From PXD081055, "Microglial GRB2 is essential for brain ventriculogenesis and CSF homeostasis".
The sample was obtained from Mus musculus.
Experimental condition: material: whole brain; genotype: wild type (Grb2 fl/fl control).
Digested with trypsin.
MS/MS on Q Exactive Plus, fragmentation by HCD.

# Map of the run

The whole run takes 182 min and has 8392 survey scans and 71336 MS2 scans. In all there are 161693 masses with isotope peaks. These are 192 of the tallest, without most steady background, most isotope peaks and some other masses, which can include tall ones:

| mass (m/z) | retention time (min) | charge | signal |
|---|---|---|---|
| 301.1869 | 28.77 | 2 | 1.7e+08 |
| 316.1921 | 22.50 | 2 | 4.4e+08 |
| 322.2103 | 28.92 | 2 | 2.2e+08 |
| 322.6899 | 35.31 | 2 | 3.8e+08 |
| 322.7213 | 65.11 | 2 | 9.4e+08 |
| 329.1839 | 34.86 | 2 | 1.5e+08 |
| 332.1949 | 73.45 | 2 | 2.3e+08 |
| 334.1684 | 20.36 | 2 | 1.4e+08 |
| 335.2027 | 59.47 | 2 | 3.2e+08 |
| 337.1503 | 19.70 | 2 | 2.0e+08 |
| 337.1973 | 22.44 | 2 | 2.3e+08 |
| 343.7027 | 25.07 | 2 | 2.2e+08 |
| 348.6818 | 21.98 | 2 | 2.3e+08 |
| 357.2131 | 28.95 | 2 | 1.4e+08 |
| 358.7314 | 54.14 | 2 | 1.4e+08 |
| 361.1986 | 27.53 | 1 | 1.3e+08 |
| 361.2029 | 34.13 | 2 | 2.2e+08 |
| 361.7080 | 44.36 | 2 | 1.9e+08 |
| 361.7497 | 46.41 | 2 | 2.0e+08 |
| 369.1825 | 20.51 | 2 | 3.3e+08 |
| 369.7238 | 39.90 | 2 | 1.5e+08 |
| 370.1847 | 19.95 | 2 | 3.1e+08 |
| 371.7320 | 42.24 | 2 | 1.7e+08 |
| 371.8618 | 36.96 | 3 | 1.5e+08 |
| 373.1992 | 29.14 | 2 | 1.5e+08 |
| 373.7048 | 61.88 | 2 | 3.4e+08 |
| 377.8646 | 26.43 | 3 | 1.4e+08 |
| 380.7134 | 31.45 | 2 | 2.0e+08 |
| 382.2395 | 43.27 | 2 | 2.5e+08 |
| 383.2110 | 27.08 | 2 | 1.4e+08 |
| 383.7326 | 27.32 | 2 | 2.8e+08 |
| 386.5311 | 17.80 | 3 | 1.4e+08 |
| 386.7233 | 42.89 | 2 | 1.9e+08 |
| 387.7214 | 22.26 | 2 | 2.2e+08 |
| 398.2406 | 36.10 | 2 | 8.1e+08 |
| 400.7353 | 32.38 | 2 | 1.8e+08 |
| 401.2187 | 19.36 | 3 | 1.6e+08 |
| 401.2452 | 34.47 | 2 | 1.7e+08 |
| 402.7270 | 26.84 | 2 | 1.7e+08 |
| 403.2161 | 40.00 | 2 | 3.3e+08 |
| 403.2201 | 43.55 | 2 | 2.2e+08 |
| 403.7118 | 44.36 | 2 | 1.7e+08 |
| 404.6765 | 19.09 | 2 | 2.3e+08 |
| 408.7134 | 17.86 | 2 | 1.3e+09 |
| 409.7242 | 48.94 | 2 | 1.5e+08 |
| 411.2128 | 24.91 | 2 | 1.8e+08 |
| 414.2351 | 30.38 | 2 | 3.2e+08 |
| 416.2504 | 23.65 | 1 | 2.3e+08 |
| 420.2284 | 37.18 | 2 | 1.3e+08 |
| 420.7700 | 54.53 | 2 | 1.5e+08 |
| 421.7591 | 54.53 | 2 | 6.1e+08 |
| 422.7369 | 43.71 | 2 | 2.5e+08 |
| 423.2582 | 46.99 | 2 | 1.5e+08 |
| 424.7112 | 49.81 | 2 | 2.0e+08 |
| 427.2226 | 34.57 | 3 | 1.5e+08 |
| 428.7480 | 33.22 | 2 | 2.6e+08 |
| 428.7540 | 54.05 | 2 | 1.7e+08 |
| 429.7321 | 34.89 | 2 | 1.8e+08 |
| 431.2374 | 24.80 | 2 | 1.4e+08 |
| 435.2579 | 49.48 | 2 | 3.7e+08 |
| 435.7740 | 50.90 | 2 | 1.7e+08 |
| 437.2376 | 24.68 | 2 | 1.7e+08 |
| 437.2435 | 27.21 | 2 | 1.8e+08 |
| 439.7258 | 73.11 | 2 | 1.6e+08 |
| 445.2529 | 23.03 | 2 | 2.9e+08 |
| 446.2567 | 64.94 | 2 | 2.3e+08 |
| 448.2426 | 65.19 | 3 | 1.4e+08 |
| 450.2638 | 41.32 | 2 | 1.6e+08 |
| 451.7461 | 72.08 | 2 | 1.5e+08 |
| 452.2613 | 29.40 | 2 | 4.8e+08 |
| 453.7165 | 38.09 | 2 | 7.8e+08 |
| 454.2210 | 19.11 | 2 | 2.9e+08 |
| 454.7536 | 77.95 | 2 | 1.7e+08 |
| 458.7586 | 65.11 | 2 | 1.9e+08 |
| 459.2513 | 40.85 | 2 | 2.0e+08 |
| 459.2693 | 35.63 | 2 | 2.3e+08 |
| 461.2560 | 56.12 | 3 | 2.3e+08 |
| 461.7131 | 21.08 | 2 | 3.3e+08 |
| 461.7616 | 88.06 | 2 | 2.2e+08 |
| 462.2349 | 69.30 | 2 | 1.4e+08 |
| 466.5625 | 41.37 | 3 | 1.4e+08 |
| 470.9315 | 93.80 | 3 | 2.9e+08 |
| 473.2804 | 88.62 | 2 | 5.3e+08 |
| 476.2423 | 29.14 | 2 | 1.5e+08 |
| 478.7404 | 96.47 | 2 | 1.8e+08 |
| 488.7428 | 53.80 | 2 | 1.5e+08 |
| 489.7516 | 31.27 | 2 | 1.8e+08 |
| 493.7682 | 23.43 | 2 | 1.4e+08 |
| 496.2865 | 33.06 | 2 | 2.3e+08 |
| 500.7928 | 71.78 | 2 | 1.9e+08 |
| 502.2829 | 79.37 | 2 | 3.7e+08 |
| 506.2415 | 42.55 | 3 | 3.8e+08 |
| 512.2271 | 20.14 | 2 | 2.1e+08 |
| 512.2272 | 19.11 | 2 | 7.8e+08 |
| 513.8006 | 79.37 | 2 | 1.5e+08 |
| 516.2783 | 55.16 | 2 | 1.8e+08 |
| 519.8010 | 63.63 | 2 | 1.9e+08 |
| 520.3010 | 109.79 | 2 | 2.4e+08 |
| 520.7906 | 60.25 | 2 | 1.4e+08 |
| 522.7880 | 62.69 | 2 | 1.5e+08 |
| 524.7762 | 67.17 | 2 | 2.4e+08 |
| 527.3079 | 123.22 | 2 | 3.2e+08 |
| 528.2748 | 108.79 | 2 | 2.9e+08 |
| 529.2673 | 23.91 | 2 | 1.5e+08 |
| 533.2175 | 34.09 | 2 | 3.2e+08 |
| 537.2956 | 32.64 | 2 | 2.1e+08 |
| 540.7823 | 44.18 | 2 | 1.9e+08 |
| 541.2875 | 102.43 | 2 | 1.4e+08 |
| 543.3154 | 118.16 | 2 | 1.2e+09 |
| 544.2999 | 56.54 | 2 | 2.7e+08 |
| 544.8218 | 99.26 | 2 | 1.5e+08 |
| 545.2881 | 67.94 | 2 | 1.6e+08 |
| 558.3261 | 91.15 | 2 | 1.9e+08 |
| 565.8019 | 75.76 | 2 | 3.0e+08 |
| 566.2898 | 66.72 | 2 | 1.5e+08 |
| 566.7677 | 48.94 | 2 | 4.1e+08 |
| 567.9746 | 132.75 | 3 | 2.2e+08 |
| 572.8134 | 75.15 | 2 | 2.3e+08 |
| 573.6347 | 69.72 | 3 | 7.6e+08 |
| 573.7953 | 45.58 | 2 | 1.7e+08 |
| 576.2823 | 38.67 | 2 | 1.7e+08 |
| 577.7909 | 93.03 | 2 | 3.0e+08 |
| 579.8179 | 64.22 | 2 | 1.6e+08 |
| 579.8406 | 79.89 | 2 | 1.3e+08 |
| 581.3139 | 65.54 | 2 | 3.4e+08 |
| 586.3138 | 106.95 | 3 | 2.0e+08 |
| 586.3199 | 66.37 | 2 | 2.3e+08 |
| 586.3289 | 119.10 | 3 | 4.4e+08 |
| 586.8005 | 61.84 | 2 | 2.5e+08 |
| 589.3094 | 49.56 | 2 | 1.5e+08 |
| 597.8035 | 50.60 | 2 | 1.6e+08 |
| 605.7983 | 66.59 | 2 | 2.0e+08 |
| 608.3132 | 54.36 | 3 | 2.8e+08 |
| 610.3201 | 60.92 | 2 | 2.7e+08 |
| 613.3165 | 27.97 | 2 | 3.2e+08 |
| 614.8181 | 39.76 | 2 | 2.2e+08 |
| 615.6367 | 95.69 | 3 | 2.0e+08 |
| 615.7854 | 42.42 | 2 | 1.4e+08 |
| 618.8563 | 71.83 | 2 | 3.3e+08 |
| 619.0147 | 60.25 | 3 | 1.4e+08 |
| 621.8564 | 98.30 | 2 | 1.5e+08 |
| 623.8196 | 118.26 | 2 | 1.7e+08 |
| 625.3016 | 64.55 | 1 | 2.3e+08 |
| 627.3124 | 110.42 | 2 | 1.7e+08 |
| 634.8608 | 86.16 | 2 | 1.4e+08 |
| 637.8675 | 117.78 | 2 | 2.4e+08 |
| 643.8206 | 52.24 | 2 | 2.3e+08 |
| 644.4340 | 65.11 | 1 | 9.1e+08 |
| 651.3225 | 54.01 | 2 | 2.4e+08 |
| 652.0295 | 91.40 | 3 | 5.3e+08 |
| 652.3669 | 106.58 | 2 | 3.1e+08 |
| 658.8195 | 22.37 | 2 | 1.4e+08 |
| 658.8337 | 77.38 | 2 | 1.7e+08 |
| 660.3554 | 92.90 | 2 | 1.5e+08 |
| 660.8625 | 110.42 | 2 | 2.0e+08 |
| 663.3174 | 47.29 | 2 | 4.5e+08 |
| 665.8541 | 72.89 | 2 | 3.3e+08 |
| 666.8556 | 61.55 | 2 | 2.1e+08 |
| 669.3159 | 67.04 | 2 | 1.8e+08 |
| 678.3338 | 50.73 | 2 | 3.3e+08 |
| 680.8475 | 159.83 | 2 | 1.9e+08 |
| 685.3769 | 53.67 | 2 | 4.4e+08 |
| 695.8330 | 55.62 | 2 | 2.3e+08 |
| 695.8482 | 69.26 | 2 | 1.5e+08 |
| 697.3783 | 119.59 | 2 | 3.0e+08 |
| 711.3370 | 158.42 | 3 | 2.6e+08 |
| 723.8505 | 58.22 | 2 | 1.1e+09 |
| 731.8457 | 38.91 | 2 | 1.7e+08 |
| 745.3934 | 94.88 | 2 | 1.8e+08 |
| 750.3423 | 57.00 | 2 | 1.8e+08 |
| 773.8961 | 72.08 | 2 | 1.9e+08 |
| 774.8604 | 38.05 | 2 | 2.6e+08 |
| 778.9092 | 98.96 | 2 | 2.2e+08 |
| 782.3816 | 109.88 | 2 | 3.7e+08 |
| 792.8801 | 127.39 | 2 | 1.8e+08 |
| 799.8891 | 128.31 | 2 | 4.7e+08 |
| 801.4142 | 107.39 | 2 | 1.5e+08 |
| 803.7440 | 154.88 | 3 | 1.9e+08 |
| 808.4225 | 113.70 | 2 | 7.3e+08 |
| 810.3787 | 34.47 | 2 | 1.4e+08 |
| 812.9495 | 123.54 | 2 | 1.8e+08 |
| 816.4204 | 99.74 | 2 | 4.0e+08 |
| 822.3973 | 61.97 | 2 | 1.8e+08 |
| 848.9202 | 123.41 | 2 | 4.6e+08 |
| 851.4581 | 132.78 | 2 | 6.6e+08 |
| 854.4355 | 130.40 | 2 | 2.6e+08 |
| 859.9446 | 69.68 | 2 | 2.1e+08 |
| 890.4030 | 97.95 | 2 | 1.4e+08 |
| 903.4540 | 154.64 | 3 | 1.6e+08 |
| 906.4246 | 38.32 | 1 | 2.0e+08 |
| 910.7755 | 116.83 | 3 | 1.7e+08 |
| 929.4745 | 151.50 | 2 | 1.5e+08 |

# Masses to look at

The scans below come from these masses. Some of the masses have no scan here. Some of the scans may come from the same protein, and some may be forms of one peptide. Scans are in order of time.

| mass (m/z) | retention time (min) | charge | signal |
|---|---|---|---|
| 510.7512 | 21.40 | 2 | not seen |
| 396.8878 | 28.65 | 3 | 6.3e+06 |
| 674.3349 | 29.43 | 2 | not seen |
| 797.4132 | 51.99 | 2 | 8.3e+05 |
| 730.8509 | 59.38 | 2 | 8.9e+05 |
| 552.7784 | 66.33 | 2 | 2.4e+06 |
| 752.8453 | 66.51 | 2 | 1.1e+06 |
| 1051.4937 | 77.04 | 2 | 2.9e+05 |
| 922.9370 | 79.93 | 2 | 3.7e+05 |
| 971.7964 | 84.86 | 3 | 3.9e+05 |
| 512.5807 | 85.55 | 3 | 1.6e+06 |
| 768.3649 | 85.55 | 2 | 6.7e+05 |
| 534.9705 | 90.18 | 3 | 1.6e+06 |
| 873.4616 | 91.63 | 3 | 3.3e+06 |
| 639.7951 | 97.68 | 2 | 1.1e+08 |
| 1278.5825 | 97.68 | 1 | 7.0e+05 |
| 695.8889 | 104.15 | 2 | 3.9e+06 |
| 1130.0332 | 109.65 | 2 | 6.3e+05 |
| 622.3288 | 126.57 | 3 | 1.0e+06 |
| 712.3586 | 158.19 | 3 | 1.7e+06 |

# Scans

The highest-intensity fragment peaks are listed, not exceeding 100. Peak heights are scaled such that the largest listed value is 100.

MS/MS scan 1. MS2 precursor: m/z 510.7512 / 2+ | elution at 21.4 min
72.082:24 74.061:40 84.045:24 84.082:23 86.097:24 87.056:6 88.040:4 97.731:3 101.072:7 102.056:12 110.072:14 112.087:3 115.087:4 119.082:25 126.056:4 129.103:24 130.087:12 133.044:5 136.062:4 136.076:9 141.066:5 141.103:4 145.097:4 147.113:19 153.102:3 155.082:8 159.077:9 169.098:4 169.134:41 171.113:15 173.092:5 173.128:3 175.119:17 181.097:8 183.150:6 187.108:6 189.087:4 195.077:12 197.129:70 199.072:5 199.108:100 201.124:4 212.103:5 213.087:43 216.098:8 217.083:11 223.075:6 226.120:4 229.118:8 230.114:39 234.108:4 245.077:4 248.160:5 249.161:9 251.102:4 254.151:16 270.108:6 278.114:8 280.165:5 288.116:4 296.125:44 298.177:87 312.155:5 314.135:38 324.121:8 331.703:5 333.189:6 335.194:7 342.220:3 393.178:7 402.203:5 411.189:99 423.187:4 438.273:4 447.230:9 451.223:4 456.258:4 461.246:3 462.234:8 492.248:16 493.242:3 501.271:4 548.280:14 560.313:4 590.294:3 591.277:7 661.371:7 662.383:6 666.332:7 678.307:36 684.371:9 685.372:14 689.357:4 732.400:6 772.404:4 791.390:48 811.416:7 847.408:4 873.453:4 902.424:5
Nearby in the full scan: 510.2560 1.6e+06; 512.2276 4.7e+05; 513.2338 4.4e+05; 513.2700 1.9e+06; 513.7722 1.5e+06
Assignment: TQLSEESAR
Confidence: 0.99
Peaks accounted for:
74.061	a(1)
84.045	imm. E-H2O
86.097	imm. L/I
101.072	imm. Q
102.056	imm. E
112.087	imm. R-NH3
175.119	y(1)
212.103	b(2)-H2O
213.087	b(2)-NH3
230.114	b(2)
333.189	y(3)
451.223	y(8)-H2O++
462.234	y(4)
591.277	y(5)
678.307	y(6)
791.390	y(7)
902.424	y(8)-NH3

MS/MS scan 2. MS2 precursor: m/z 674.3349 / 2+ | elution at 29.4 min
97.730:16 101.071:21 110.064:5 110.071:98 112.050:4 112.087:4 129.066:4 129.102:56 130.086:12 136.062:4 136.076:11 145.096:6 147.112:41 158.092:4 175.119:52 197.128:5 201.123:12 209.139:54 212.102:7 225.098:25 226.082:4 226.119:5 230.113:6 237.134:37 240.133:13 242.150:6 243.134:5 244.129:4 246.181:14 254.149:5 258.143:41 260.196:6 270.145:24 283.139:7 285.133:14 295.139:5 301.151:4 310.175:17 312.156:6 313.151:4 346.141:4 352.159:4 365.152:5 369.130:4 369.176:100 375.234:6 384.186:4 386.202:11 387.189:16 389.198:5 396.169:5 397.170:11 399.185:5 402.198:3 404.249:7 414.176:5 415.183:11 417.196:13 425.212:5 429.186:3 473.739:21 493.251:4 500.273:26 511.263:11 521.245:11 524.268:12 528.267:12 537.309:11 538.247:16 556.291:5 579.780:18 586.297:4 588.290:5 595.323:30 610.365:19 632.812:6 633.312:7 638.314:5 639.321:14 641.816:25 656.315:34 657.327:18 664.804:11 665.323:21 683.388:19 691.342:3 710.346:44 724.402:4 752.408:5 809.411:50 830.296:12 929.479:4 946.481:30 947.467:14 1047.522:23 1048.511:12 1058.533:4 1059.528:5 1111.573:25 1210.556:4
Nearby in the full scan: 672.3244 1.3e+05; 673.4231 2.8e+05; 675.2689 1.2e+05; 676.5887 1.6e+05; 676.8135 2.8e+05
Assignment: ATQTHVDAVYSR
Confidence: 0.99
Peaks accounted for:
101.071	imm. Q
110.071	imm. H
112.087	imm. R-NH3
136.076	imm. Y
145.096	a(2)
158.092	y(1)-NH3
175.119	y(1)
283.139	b(3)-H2O
301.151	b(3)
352.159	int HVD
384.186	b(4)-H2O
402.198	b(4)
425.212	y(3)
473.739	y(8)++
521.245	b(5)-H2O
524.268	y(9)++
579.780	y(10)-NH3++
588.290	y(10)++
595.323	y(5)
638.314	b(6)
665.323	precursor-H2O++
710.346	y(6)
809.411	y(7)
946.481	y(8)
1047.522	y(9)

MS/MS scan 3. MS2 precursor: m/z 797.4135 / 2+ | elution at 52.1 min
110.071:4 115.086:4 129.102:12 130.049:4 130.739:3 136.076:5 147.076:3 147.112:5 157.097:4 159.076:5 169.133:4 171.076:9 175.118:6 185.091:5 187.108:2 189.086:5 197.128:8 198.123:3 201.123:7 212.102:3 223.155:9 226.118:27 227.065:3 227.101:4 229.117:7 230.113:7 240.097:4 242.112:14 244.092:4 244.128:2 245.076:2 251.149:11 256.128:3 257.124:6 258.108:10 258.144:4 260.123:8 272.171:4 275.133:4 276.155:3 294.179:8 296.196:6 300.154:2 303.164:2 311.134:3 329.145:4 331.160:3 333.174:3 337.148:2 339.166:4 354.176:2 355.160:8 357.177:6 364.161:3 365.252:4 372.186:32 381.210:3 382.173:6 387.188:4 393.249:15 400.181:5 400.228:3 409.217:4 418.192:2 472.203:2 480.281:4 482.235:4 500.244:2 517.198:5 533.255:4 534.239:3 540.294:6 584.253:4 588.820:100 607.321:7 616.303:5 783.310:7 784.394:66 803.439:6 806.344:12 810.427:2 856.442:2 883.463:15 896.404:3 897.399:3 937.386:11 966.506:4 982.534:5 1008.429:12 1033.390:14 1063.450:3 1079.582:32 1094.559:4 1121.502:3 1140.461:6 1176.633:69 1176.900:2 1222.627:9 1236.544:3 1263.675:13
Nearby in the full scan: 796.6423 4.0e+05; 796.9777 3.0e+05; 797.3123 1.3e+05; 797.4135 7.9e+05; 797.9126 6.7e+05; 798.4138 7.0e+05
Assignment: TSAASPPVVPSAEQPR
Confidence: 0.98
Peaks accounted for:
157.097	int SP-CO
159.076	int SA
169.133	int PV-CO
171.076	b(2)-H2O
175.118	y(1)
185.091	int SP
189.086	b(2)
197.128	int PV
198.123	int QP-CO
212.102	int SAA-H2O
226.118	int QP
230.113	int SAA
240.097	int EQ-H2O
242.112	b(3)-H2O
256.128	int ASP
258.108	int EQ
260.123	b(3)
272.171	y(2)
294.179	int PPV
296.196	int PVV
303.164	a(4)
311.134	int AEQ-H2O
329.145	int AEQ
331.160	b(4)
337.148	int EQP-H2O
355.160	int EQP
381.210	int SPPV
393.249	int PPVV
400.181	b(5)-H2O
400.228	y(3)
418.192	b(5)
480.281	int PVVPS
540.294	y(10)++
588.820	y(11)++
784.394	y(7)
810.427	b(9)
883.463	y(8)
982.534	y(9)
1079.582	y(10)
1176.633	y(11)
1263.675	y(12)

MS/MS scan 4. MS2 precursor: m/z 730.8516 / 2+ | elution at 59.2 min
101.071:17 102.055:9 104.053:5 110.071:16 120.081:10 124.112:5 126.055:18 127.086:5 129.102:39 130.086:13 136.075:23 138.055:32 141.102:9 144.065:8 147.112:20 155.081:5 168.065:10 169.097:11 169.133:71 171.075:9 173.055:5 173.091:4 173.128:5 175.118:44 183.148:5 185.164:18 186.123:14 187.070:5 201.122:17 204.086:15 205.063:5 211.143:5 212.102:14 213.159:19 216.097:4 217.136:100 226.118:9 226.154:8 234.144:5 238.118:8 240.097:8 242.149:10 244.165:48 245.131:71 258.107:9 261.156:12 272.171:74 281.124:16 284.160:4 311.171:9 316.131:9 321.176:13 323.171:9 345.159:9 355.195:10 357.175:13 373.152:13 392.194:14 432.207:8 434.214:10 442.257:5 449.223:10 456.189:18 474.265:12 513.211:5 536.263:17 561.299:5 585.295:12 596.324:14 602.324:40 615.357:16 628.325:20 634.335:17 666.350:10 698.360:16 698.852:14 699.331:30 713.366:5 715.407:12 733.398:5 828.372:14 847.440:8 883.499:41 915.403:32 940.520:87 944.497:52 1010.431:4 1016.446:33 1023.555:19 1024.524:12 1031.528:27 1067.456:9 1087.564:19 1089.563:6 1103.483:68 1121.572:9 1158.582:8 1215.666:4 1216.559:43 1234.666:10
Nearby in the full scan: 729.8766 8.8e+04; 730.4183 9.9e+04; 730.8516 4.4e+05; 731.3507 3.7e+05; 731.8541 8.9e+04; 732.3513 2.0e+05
Assignment: LMLSTSEYSQSSK
Confidence: 0.99
Peaks accounted for:
101.071	imm. Q
102.055	imm. E
104.053	imm. M
129.102	y(1)-H2O
130.086	y(1)-NH3
136.075	imm. Y
147.112	y(1)
217.136	a(2)
234.144	y(2)
245.131	b(2)
321.176	y(3)
432.207	y(4)-NH3
536.263	y(5)
699.331	y(6)
828.372	y(7)
915.403	y(8)
1016.446	y(9)
1103.483	y(10)
1216.559	y(11)

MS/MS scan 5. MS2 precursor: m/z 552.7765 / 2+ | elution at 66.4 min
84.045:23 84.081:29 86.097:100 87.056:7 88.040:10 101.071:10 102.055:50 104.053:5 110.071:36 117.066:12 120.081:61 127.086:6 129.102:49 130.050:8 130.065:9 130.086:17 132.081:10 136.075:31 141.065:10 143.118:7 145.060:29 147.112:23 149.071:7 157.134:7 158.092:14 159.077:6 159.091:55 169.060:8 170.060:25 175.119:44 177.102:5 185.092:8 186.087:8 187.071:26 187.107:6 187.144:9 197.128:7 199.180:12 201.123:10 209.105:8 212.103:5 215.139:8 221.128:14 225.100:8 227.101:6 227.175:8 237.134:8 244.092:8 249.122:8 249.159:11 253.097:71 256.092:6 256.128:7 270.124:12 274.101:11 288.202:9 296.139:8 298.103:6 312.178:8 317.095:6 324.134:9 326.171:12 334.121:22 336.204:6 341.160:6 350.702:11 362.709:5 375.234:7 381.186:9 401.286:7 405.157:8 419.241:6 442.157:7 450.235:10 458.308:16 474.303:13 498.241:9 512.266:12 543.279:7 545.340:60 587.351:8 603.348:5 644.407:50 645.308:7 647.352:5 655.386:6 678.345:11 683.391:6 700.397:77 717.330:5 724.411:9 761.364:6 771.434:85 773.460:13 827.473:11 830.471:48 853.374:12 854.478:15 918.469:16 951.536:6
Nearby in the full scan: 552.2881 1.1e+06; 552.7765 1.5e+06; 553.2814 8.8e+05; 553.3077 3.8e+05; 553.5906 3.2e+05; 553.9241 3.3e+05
Assignment: WM[Oxidation]APEVVTR
Confidence: 0.99
Peaks accounted for:
84.045	imm. E-H2O
102.055	imm. E
104.053	imm. M
158.092	y(1)-NH3
159.091	imm. W
175.119	y(1)
270.124	b(2)-CH4SO
326.171	int PEV
334.121	b(2)
341.160	b(3)-CH4SO
350.702	y(6)++
375.234	y(3)
405.157	b(3)
474.303	y(4)
603.348	y(5)
700.397	y(6)
771.434	y(7)
918.469	y(8)

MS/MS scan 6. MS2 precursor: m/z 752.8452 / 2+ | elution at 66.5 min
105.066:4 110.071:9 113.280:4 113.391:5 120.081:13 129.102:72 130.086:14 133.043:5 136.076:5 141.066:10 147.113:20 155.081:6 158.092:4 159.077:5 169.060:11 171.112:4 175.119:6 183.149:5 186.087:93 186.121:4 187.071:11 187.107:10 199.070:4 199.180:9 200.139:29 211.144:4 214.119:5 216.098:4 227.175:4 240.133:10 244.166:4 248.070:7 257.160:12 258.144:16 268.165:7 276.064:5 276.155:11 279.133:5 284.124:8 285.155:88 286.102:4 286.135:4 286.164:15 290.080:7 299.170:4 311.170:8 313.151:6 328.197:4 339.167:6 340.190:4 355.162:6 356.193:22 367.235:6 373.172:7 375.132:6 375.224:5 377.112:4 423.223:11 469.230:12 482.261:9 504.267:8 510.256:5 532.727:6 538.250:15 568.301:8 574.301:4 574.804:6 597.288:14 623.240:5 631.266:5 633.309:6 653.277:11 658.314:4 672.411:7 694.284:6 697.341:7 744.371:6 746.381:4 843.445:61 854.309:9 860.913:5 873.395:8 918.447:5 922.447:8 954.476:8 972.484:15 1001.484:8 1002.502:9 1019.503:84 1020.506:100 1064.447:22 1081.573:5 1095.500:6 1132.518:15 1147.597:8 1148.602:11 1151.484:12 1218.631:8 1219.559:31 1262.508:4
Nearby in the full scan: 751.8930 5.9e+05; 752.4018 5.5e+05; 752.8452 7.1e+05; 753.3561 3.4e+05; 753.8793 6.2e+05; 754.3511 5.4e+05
Assignment: ADVSC[Carbamidomethyl]EPLEEVEK
Confidence: 0.99
Peaks accounted for:
129.102	y(1)-H2O
130.086	y(1)-NH3
133.043	imm. C(cam)
147.113	y(1)
159.077	a(2)
169.060	b(2)-H2O
187.071	b(2)
258.144	a(3)
276.155	y(2)
355.162	b(4)-H2O
373.172	b(4)
375.224	y(3)
377.112	int SC[Carbamidomethyl]E
469.230	int EPLE
504.267	y(4)
568.301	int PLEEV
633.309	y(5)
697.341	int PLEEVE
843.445	y(7)
954.476	y(8)-H2O
972.484	y(8)
1132.518	y(9)
1219.559	y(10)
Probably mixed in: ANVAKPGLVDDFEK [z=2] - b(2) 186.087, b(3) 285.155, b(4) 356.193, y(3) 423.223, y(4) 538.250, y(5) 653.277, y(8) 922.447, y(9) 1019.503, y(10) 1147.597, y(11) 1218.631

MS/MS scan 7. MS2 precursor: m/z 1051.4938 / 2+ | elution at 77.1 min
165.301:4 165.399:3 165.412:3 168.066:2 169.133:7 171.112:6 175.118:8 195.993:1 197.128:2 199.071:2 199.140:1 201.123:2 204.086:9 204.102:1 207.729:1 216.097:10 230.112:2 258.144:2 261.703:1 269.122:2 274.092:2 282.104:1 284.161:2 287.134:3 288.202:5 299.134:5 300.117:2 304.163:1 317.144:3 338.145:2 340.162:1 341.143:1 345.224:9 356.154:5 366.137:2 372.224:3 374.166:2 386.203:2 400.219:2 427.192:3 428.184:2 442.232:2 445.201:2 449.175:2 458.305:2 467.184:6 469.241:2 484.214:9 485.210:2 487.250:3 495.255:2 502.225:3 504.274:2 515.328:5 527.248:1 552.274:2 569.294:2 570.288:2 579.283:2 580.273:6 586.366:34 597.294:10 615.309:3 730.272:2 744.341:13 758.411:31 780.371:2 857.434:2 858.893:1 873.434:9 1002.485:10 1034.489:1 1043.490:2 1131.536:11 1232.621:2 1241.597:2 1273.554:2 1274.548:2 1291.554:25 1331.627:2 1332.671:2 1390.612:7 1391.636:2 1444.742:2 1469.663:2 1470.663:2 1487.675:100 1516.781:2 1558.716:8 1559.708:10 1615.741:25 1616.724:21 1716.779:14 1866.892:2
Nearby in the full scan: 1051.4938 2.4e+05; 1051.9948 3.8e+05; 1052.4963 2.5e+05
Assignment: GISQTGAPVC[Carbamidomethyl]EEDGDAGLGIR
Confidence: 0.99
Peaks accounted for:
169.133	int PV-CO
171.112	b(2)
175.118	y(1)
197.128	int PV
201.123	int IS
216.097	int SQ
230.112	int QT
258.144	b(3)
269.122	int QTG-H2O
287.134	int QTG
288.202	y(2)
299.134	int SQT-H2O
317.144	int SQT
345.224	y(3)
374.166	int SQTG
386.203	b(4)
458.305	y(4)
469.241	b(5)-H2O
487.250	b(5)
515.328	y(5)
527.248	b(6)-NH3
586.366	y(6)
597.294	b(7)-H2O
615.309	b(7)
730.272	int PVC[Carbamidomethyl]EED
744.341	y(14)++
758.411	y(8)
858.893	y(17)++
873.434	y(9)
1002.485	y(10)
1273.554	y(12)-H2O
1274.548	y(12)-H2O iso1
1291.554	y(12)
1390.612	y(13)
1469.663	y(14)-H2O
1470.663	y(14)-H2O iso1
1487.675	y(14)
1558.716	y(15)
1559.708	y(15) iso1
1615.741	y(16)
1716.779	y(17)

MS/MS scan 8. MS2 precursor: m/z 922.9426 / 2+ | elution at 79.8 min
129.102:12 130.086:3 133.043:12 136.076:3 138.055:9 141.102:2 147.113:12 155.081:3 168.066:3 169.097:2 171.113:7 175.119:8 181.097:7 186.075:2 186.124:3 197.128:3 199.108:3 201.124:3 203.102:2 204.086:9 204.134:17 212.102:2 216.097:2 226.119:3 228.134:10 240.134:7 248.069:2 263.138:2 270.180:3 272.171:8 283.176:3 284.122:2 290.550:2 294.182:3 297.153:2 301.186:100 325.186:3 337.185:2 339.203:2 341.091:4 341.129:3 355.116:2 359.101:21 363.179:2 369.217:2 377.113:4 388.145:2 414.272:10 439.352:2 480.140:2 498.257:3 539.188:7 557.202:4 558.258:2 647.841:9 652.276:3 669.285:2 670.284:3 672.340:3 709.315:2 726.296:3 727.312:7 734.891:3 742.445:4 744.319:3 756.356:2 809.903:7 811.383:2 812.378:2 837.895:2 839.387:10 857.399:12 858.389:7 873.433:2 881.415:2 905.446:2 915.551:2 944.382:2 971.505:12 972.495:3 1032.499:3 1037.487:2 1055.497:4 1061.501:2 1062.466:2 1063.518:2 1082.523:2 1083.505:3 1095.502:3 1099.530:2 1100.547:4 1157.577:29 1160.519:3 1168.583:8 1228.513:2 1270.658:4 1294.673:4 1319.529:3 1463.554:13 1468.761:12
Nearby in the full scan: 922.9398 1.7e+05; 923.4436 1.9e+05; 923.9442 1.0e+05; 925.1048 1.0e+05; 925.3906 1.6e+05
Assignment: ESC[Carbamidomethyl]PTLGEGGDTGGLIPGK
Confidence: 0.99
Peaks accounted for:
129.102	y(1)-H2O
130.086	y(1)-NH3
133.043	imm. C(cam)
147.113	y(1)
155.081	int PG
171.113	int LG
181.097	int PT-H2O
186.124	y(2)-H2O
199.108	int PT
204.134	y(2)
216.097	int TGG
228.134	int GGL
248.069	int SC[Carbamidomethyl]
283.176	y(3)-H2O
301.186	y(3)
359.101	b(3)-H2O
377.113	b(3)
414.272	y(4)
498.257	int PTLGE
557.202	b(5)-H2O
670.284	b(6)-H2O
727.312	b(7)-H2O
734.891	y(16)++
742.445	y(8)
971.505	y(11)
1100.547	y(12)
1157.577	y(13)
1270.658	y(14)
1468.761	y(16)

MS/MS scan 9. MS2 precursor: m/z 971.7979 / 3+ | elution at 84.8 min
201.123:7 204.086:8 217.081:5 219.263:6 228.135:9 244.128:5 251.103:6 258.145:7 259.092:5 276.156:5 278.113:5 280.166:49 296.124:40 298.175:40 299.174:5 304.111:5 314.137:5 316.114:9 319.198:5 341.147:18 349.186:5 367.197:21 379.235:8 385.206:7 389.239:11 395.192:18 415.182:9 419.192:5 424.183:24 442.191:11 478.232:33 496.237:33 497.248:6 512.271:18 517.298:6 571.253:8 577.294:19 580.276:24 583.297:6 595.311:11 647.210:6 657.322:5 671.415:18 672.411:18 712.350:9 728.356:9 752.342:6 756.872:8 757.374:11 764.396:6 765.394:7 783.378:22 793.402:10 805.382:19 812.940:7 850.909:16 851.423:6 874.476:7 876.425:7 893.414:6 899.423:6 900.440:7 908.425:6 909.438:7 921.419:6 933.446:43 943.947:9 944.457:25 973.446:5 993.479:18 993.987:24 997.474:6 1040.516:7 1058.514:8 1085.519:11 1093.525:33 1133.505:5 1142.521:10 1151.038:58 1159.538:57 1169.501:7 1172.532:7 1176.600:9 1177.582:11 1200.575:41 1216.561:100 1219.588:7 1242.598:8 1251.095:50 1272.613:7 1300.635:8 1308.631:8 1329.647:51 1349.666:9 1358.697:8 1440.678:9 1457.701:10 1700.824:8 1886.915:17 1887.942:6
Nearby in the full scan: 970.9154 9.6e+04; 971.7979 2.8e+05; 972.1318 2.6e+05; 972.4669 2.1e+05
Assignment: ESPVTVDAEVADDKQLGPEGAC[Carbamidomethyl]QQLEK
Confidence: 0.99
Peaks accounted for:
201.123	int VT
217.081	b(2)
244.128	int DK
258.145	y(2)-H2O
276.156	y(2)
280.166	int PVT-H2O
296.124	b(3)-H2O
298.175	int PVT
299.174	int QLG
314.137	b(3)
316.114	int DAE
341.147	int GPEG
385.206	int SPVT
389.239	y(3)
395.192	b(4)-H2O
415.182	int VDAE
496.237	b(5)-H2O
512.271	int PVTVD
517.298	y(4)
580.276	y(10)++
595.311	b(6)-H2O
728.356	b(7)
793.402	y(14)++
805.382	y(6)
850.909	y(15)++
876.425	y(7)
899.423	y(16)-H2O++
908.425	y(16)++
933.446	y(8)
943.947	y(17)++
993.479	y(18)++
993.987	y(18)++ iso1
1093.525	y(20)++
1142.521	y(10)-NH3
1151.038	y(21)++
1159.538	y(10)
1200.575	y(22)++
1216.561	y(11)
1242.598	y(23)-NH3++
1251.095	y(23)++
1300.635	y(24)++
1329.647	y(12)
1440.678	y(13)-NH3
1457.701	y(13)
1700.824	y(15)
1886.915	y(17)

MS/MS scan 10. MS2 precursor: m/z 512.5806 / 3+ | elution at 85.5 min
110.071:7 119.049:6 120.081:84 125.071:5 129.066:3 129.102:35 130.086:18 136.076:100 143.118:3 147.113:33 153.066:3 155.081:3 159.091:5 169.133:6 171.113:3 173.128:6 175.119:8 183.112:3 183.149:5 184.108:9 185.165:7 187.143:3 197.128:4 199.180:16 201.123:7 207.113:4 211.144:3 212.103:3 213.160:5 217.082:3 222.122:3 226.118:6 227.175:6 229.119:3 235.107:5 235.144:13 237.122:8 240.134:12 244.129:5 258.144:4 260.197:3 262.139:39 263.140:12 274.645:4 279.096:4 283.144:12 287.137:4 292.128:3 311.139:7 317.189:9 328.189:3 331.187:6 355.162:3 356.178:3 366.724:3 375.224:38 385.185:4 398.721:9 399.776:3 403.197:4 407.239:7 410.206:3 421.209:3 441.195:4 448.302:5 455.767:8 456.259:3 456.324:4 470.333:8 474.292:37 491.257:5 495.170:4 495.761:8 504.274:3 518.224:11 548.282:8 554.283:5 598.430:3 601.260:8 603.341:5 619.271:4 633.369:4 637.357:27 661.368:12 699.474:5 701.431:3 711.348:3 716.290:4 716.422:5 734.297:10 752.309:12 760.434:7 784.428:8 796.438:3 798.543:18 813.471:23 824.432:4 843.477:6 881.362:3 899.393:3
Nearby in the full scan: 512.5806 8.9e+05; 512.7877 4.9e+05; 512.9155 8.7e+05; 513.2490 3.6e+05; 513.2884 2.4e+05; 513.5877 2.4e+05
Assignment: EKYDTDFYVLDK
Confidence: 0.99
Peaks accounted for:
120.081	imm. F
129.102	y(1)-H2O
130.086	y(1)-NH3
136.076	imm. Y
147.113	y(1)
185.165	int VL-CO
201.123	int LD-CO
213.160	int VL
217.082	int DT
229.119	int LD
235.144	int YV-CO
240.134	b(2)-H2O
244.129	y(2)-H2O
258.144	b(2)
262.139	y(2)
263.140	int YV
279.096	int YD
283.144	int FY-CO
311.139	int FY
328.189	int VLD
375.224	y(3)
403.197	b(3)-H2O
410.206	int FYV
421.209	b(3)
474.292	y(4)
495.170	int YDTD
518.224	b(4)-H2O
619.271	b(5)-H2O
637.357	y(5)
734.297	b(6)-H2O
752.309	b(6)
784.428	y(6)
881.362	b(7)-H2O

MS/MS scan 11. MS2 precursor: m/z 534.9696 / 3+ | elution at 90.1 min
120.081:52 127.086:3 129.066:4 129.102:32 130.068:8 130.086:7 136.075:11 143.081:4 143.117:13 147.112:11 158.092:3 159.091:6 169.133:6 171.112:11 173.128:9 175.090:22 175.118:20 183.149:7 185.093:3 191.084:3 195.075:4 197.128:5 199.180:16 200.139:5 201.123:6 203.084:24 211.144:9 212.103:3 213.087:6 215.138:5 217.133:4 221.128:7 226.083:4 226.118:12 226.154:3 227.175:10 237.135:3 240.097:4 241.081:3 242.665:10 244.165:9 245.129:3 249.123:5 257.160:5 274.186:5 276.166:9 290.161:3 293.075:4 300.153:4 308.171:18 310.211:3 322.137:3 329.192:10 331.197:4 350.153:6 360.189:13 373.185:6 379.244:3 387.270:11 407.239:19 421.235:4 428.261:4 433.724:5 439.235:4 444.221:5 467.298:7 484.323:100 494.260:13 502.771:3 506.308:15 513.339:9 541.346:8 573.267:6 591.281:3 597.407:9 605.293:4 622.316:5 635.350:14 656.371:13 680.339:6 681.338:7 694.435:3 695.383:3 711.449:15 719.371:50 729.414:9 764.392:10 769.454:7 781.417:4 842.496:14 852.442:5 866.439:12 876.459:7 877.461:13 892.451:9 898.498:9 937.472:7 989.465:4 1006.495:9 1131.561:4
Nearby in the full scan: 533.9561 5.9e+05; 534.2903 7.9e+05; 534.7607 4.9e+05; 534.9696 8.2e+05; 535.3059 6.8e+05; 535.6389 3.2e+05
Assignment: GIHVVEEQNLPLVR
Confidence: 0.99
Peaks accounted for:
143.117	a(2)
158.092	y(1)-NH3
171.112	b(2)
175.118	y(1)
242.665	y(4)++
257.160	y(2)-NH3
274.186	y(2)
290.161	b(3)-H2O
308.171	b(3)
310.211	int PLV
379.244	a(4)
387.270	y(3)
407.239	b(4)
467.298	y(4)-NH3
484.323	y(4)
506.308	b(5)
597.407	y(5)
635.350	b(6)
711.449	y(6)
764.392	b(7)
892.451	b(8)
989.465	b(9)-NH3
1006.495	b(9)
Probably mixed in: NPDVGLKPVWYSPK [z=3] - y(1) 147.112, b(2) 212.103, y(2) 244.165, y(3) 331.197, y(4) 494.260, y(5) 680.339, y(7) 876.459

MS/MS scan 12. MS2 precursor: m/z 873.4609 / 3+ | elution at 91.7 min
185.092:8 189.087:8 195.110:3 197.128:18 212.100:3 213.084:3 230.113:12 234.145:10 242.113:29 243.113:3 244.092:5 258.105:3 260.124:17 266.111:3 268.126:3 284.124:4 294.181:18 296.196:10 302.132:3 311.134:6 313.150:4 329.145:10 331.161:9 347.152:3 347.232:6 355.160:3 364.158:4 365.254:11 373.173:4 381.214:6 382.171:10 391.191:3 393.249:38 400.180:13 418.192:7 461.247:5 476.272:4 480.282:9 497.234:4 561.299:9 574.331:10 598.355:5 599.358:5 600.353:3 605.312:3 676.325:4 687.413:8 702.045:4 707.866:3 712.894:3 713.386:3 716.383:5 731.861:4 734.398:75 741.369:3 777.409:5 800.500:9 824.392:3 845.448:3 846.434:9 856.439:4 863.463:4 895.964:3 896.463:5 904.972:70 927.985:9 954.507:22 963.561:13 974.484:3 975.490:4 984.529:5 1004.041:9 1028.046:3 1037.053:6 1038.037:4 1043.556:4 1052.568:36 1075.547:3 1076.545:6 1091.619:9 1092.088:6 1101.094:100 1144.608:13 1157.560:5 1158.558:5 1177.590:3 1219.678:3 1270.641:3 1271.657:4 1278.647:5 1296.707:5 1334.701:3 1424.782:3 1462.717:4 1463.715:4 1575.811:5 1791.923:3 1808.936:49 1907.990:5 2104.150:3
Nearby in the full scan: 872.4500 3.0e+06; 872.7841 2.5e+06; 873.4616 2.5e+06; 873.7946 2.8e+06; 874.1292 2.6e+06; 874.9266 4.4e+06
Relative to scan 3, this peptide measures about 1024.55 Da heavier. Recurring here: that scan's b(2), b(3), b(4) and b(5). Moved by the same mass: scan 3's y(2) to 1296.707 (y(11) here), y(3) to 1424.782 (y(12) here), y(7) to 1808.936 (y(16) here), y(8) to 1907.990 (y(17) here), y(10) to 2104.150 (y(19) here).
Assignment: TSAASPPVVPSAEQPRPIVEEELSK
Confidence: 0.99
Peaks accounted for:
185.092	int SP
189.087	b(2)
197.128	int PV
230.113	int SAA
234.145	y(2)
242.113	b(3)-H2O
260.124	b(3)
294.181	int PPV
296.196	int PVV
311.134	int AEQ-H2O
313.150	b(4)-H2O
329.145	int AEQ
331.161	b(4)
347.232	y(3)
355.160	int EQP
381.214	int SPPV
393.249	int PPVV
400.180	b(5)-H2O
418.192	b(5)
476.272	y(4)
480.282	int PVVPS
497.234	b(6)-H2O
605.312	y(5)
712.894	y(12)++
777.409	y(13)++
856.439	y(15)++
895.964	y(16)-H2O++
896.463	y(16)-NH3++
904.972	y(16)++
954.507	y(17)++
1004.041	y(18)++
1043.556	y(9)
1052.568	y(19)++
1092.088	y(20)-H2O++
1101.094	y(20)++
1144.608	y(21)++
1296.707	y(11)
1424.782	y(12)
1575.811	b(16)
1791.923	y(16)-NH3
1808.936	y(16)
1907.990	y(17)
2104.150	y(19)

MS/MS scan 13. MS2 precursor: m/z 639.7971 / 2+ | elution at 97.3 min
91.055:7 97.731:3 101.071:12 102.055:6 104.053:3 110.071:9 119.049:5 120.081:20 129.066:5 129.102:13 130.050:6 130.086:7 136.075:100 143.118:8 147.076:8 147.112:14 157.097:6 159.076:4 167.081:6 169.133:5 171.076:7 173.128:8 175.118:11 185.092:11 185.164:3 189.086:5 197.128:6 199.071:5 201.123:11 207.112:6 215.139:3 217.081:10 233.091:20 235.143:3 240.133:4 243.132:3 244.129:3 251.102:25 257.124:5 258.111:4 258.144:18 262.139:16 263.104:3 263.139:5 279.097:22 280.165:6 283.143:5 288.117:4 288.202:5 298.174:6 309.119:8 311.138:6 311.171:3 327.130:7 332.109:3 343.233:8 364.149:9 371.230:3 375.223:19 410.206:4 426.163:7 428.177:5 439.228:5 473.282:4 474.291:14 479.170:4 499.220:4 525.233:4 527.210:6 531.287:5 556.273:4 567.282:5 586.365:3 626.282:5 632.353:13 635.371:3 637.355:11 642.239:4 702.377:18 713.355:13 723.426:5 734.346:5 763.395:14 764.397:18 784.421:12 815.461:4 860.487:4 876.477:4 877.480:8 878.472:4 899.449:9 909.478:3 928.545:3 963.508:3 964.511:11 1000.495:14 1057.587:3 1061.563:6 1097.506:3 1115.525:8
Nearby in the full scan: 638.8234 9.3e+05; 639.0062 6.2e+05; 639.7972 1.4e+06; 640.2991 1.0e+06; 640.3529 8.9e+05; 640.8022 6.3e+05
Relative to scan 10, the neutral mass is about 257.14 Da lighter. Recurring here: that scan's y(1), y(2), y(3), y(4), y(5) and y(6).
Assignment: YDTDFYVLDK
Confidence: 0.99
Peaks accounted for:
120.081	imm. F
129.102	y(1)-H2O
130.086	y(1)-NH3
136.075	imm. Y
147.112	y(1)
244.129	y(2)-H2O
251.102	a(2)
262.139	y(2)
279.097	b(2)
332.109	int DTD
364.149	int TDF
375.223	y(3)
410.206	int FYV
426.163	int DFY
474.291	y(4)
525.233	int DFYV
527.210	int TDFY
637.355	y(5)
642.239	b(5)
784.421	y(6)
899.449	y(7)
1000.495	y(8)
1097.506	y(9)-H2O
1115.525	y(9)
Probably mixed in: TDPSIMGGMIVR [z=2] - y(1) 175.118, b(2) 217.081, y(6) 632.353, y(7) 763.395, y(8) 876.477, y(9) 963.508

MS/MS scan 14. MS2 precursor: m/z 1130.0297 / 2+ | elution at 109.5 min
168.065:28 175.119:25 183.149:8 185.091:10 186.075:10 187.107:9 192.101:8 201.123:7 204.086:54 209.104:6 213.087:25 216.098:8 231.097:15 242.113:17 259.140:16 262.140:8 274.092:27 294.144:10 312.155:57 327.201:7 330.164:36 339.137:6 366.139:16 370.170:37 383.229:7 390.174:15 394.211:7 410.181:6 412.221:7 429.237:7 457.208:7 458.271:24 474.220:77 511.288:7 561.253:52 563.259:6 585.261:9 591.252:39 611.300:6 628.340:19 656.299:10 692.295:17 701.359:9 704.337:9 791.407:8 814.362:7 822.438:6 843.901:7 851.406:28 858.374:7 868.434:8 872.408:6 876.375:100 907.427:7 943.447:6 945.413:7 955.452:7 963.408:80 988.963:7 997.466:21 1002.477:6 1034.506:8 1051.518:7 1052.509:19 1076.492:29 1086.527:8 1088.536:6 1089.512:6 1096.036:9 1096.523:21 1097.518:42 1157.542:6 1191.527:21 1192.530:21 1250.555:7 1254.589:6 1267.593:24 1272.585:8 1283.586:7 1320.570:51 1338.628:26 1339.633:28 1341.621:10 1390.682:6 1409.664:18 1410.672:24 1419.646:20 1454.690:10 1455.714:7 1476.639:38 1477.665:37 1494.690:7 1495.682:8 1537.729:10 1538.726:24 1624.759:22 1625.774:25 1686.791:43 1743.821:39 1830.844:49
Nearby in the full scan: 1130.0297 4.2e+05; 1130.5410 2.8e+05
Assignment: ETVVSGPLGVEDISPSMSPDDK
Confidence: 0.90
Peaks accounted for:
185.091	int SP
187.107	int VS
201.123	int TV
213.087	b(2)-H2O
231.097	b(2)
242.113	int SGP
262.140	y(2)
312.155	b(3)-H2O
330.164	b(3)
429.237	b(4)
474.220	y(4)
561.253	y(5)
611.300	int PLGVED
692.295	y(6)
822.438	b(9)-H2O
843.901	y(16)++
858.374	y(8)-H2O
872.408	y(17)++
876.375	y(8)
907.427	y(18)-NH3++
945.413	y(9)-H2O
963.408	y(9)
1076.492	y(10)
1191.527	y(11)
1192.530	y(11) iso1
1320.570	y(12)
1419.646	y(13)
1476.639	y(14)
1686.791	y(16)
1743.821	y(17)
1830.844	y(18)
Probably mixed in: YTPSGQSGAAASESLFISNHAY [z=2] - y(5) 591.252, y(6) 704.337, y(7) 851.406, y(9) 1051.518, y(11) 1267.593, y(12) 1338.628, y(13) 1409.664, y(15) 1537.729, y(16) 1624.759

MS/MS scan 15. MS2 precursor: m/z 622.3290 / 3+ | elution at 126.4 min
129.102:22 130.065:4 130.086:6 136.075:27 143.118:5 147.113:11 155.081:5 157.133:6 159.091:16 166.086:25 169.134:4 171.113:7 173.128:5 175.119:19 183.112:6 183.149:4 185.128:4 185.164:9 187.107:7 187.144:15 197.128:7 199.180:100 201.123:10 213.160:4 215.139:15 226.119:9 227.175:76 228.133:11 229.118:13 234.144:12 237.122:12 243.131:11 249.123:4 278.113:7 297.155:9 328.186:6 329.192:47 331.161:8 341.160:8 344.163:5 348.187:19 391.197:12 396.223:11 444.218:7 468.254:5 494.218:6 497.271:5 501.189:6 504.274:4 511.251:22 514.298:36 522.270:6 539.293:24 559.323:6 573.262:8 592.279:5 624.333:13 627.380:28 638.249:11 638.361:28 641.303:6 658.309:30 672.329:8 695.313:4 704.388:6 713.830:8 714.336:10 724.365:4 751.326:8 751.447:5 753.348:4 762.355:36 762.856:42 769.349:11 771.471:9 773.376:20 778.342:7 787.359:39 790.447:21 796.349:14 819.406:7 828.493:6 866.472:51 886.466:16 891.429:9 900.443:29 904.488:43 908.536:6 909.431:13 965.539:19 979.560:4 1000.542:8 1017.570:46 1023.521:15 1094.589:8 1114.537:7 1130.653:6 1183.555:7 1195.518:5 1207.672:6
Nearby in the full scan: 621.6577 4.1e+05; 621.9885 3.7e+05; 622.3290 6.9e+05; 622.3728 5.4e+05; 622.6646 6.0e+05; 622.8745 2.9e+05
Assignment: KNPQAVLDVLEFYNSK
Confidence: 0.99
Peaks accounted for:
129.102	y(1)-H2O
130.086	y(1)-NH3
136.075	imm. Y
147.113	y(1)
166.086	y(3)-NH3++
226.119	b(2)-NH3
234.144	y(2)
297.155	int PQA
328.186	int VLD
331.161	y(3)-NH3
348.187	y(3)
396.223	int PQAV
468.254	b(4)
511.251	y(4)
522.270	b(5)-NH3
539.293	b(5)
624.333	int PQAVLD
638.361	b(6)
751.447	b(7)
769.349	y(6)-H2O
787.359	y(6)
866.472	b(8)
900.443	y(7)
965.539	b(9)
1114.537	y(9)
1207.672	b(11)

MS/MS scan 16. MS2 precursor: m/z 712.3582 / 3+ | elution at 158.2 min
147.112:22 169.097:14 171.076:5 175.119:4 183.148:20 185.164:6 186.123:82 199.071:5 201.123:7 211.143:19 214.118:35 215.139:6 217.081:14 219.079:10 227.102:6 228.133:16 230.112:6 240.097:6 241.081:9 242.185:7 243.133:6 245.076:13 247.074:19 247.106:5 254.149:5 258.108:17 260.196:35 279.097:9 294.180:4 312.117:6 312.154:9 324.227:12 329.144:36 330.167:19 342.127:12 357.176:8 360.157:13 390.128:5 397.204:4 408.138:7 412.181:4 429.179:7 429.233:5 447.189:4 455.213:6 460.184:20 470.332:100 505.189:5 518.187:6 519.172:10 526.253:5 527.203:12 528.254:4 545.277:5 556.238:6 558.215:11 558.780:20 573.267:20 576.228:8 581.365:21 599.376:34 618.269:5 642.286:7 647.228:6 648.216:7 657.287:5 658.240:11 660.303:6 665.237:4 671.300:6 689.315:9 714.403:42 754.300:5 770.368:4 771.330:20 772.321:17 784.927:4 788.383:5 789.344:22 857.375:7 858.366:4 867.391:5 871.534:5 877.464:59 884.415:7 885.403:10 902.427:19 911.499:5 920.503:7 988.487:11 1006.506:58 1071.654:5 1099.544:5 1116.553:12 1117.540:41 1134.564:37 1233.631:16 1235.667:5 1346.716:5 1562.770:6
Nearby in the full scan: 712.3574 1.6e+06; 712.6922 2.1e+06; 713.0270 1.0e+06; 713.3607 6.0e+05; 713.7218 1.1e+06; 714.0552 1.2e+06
Assignment: NVDMLSELVQEYDEPILK
Confidence: 0.99
Peaks accounted for:
147.112	y(1)
183.148	int PI-CO
186.123	a(2)
199.071	int SE-H2O
201.123	int LS
211.143	int PI
214.118	b(2)
215.139	int EL-CO
217.081	int SE
219.079	int DM-CO
227.102	int EP
228.133	int VQ
230.112	int QE-CO
240.097	int QE-H2O
242.185	y(2)-H2O
243.133	int EL
245.076	int DE
247.074	int DM
258.108	int QE
260.196	y(2)
279.097	int YD
312.117	b(3)-NH3
312.154	int LSE-H2O
324.227	int PIL
329.144	b(3)
330.167	int LSE
342.127	int DEP
357.176	int VQE
360.157	int DML
390.128	int EYD-H2O
408.138	int EYD
429.233	int SELV
447.189	int DMLS
455.213	int DEPI
460.184	b(4)
470.332	y(4)
505.189	int YDEP
545.277	a(5)
556.238	b(5)-NH3
558.780	y(9)-H2O++
573.267	b(5)
581.365	y(5)-H2O
599.376	y(5)
642.286	b(6)-H2O
660.303	b(6)
714.403	y(6)
771.330	b(7)-H2O
772.321	b(7)-NH3
789.344	b(7)
877.464	y(7)
884.415	b(8)-H2O
885.403	b(8)-NH3
902.427	b(8)
988.487	y(8)-H2O
1006.506	y(8)
1116.553	y(9)-H2O
1117.540	y(9)-NH3
1134.564	y(9)
1233.631	y(10)
1346.716	y(11)

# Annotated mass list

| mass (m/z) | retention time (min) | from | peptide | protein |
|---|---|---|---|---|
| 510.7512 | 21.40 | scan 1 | TQLSEESAR | Heatr5b |
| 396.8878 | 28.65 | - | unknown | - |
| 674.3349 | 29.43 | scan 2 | ATQTHVDAVYSR | Heatr5b |
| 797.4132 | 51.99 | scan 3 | TSAASPPVVPSAEQPR | Ppp1r2 |
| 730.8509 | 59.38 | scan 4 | LMLSTSEYSQSSK | Tp53bp1 |
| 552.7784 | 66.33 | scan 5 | WM[Oxidation]APEVVTR | Pak1 (or a close relative) |
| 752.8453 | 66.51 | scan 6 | ADVSC[Carbamidomethyl]EPLEEVEK | Tp53bp1 |
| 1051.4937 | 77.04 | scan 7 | GISQTGAPVC[Carbamidomethyl]EEDGDAGLGIR | Tp53bp1 |
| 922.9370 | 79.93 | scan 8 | ESC[Carbamidomethyl]PTLGEGGDTGGLIPGK | Heatr5b |
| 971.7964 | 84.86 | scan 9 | ESPVTVDAEVADDKQLGPEGAC[Carbamidomethyl]QQLEK | Tp53bp1 |
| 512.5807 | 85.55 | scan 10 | EKYDTDFYVLDK | Dars1 |
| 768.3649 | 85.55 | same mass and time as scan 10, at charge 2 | EKYDTDFYVLDK | Dars1 |
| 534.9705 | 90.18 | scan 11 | GIHVVEEQNLPLVR | Tp53bp1 |
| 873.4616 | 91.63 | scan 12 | TSAASPPVVPSAEQPRPIVEEELSK | Ppp1r2 |
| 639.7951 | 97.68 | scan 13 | YDTDFYVLDK | Dars1 |
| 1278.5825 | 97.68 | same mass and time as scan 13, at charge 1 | YDTDFYVLDK | Dars1 |
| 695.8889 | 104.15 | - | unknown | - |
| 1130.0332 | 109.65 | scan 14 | ETVVSGPLGVEDISPSMSPDDK | Tp53bp1 |
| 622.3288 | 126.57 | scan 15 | KNPQAVLDVLEFYNSK | Pak1 |
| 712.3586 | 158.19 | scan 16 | NVDMLSELVQEYDEPILK | Nap1l4 |

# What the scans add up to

- Scans 1, 2 and 8: 3 peptides of HEAT repeat-containing protein 5B (Heatr5b, Q8C547). These scans cover residues 343-354, 1691-1709 and 1745-1753 of its 2070 residues.
- Scans 3 and 12: 2 peptides of Protein phosphatase inhibitor 2 (Ppp1r2, Q9DCL8). These scans cover residues 19-43 of its 206 residues.
- Scans 4, 6, 7, 9, 11 and 14: 6 peptides of TP53-binding protein 1 (Tp53bp1, P70399). These scans cover residues 248-261, 515-527, 760-772, 850-876, 1363-1383 and 1410-1431 of its 1969 residues.
- Scans 5 and 15: 2 peptides of Serine/threonine-protein kinase PAK 1 (Pak1, O88643). These scans cover residues 119-134 and 430-438 of its 545 residues. 1 of the peptides could also come from a close relative.
- Scans 10 and 13: 2 peptides of Aspartate--tRNA ligase, cytoplasmic (Dars1, Q922B2). These scans cover residues 382-393 of its 501 residues.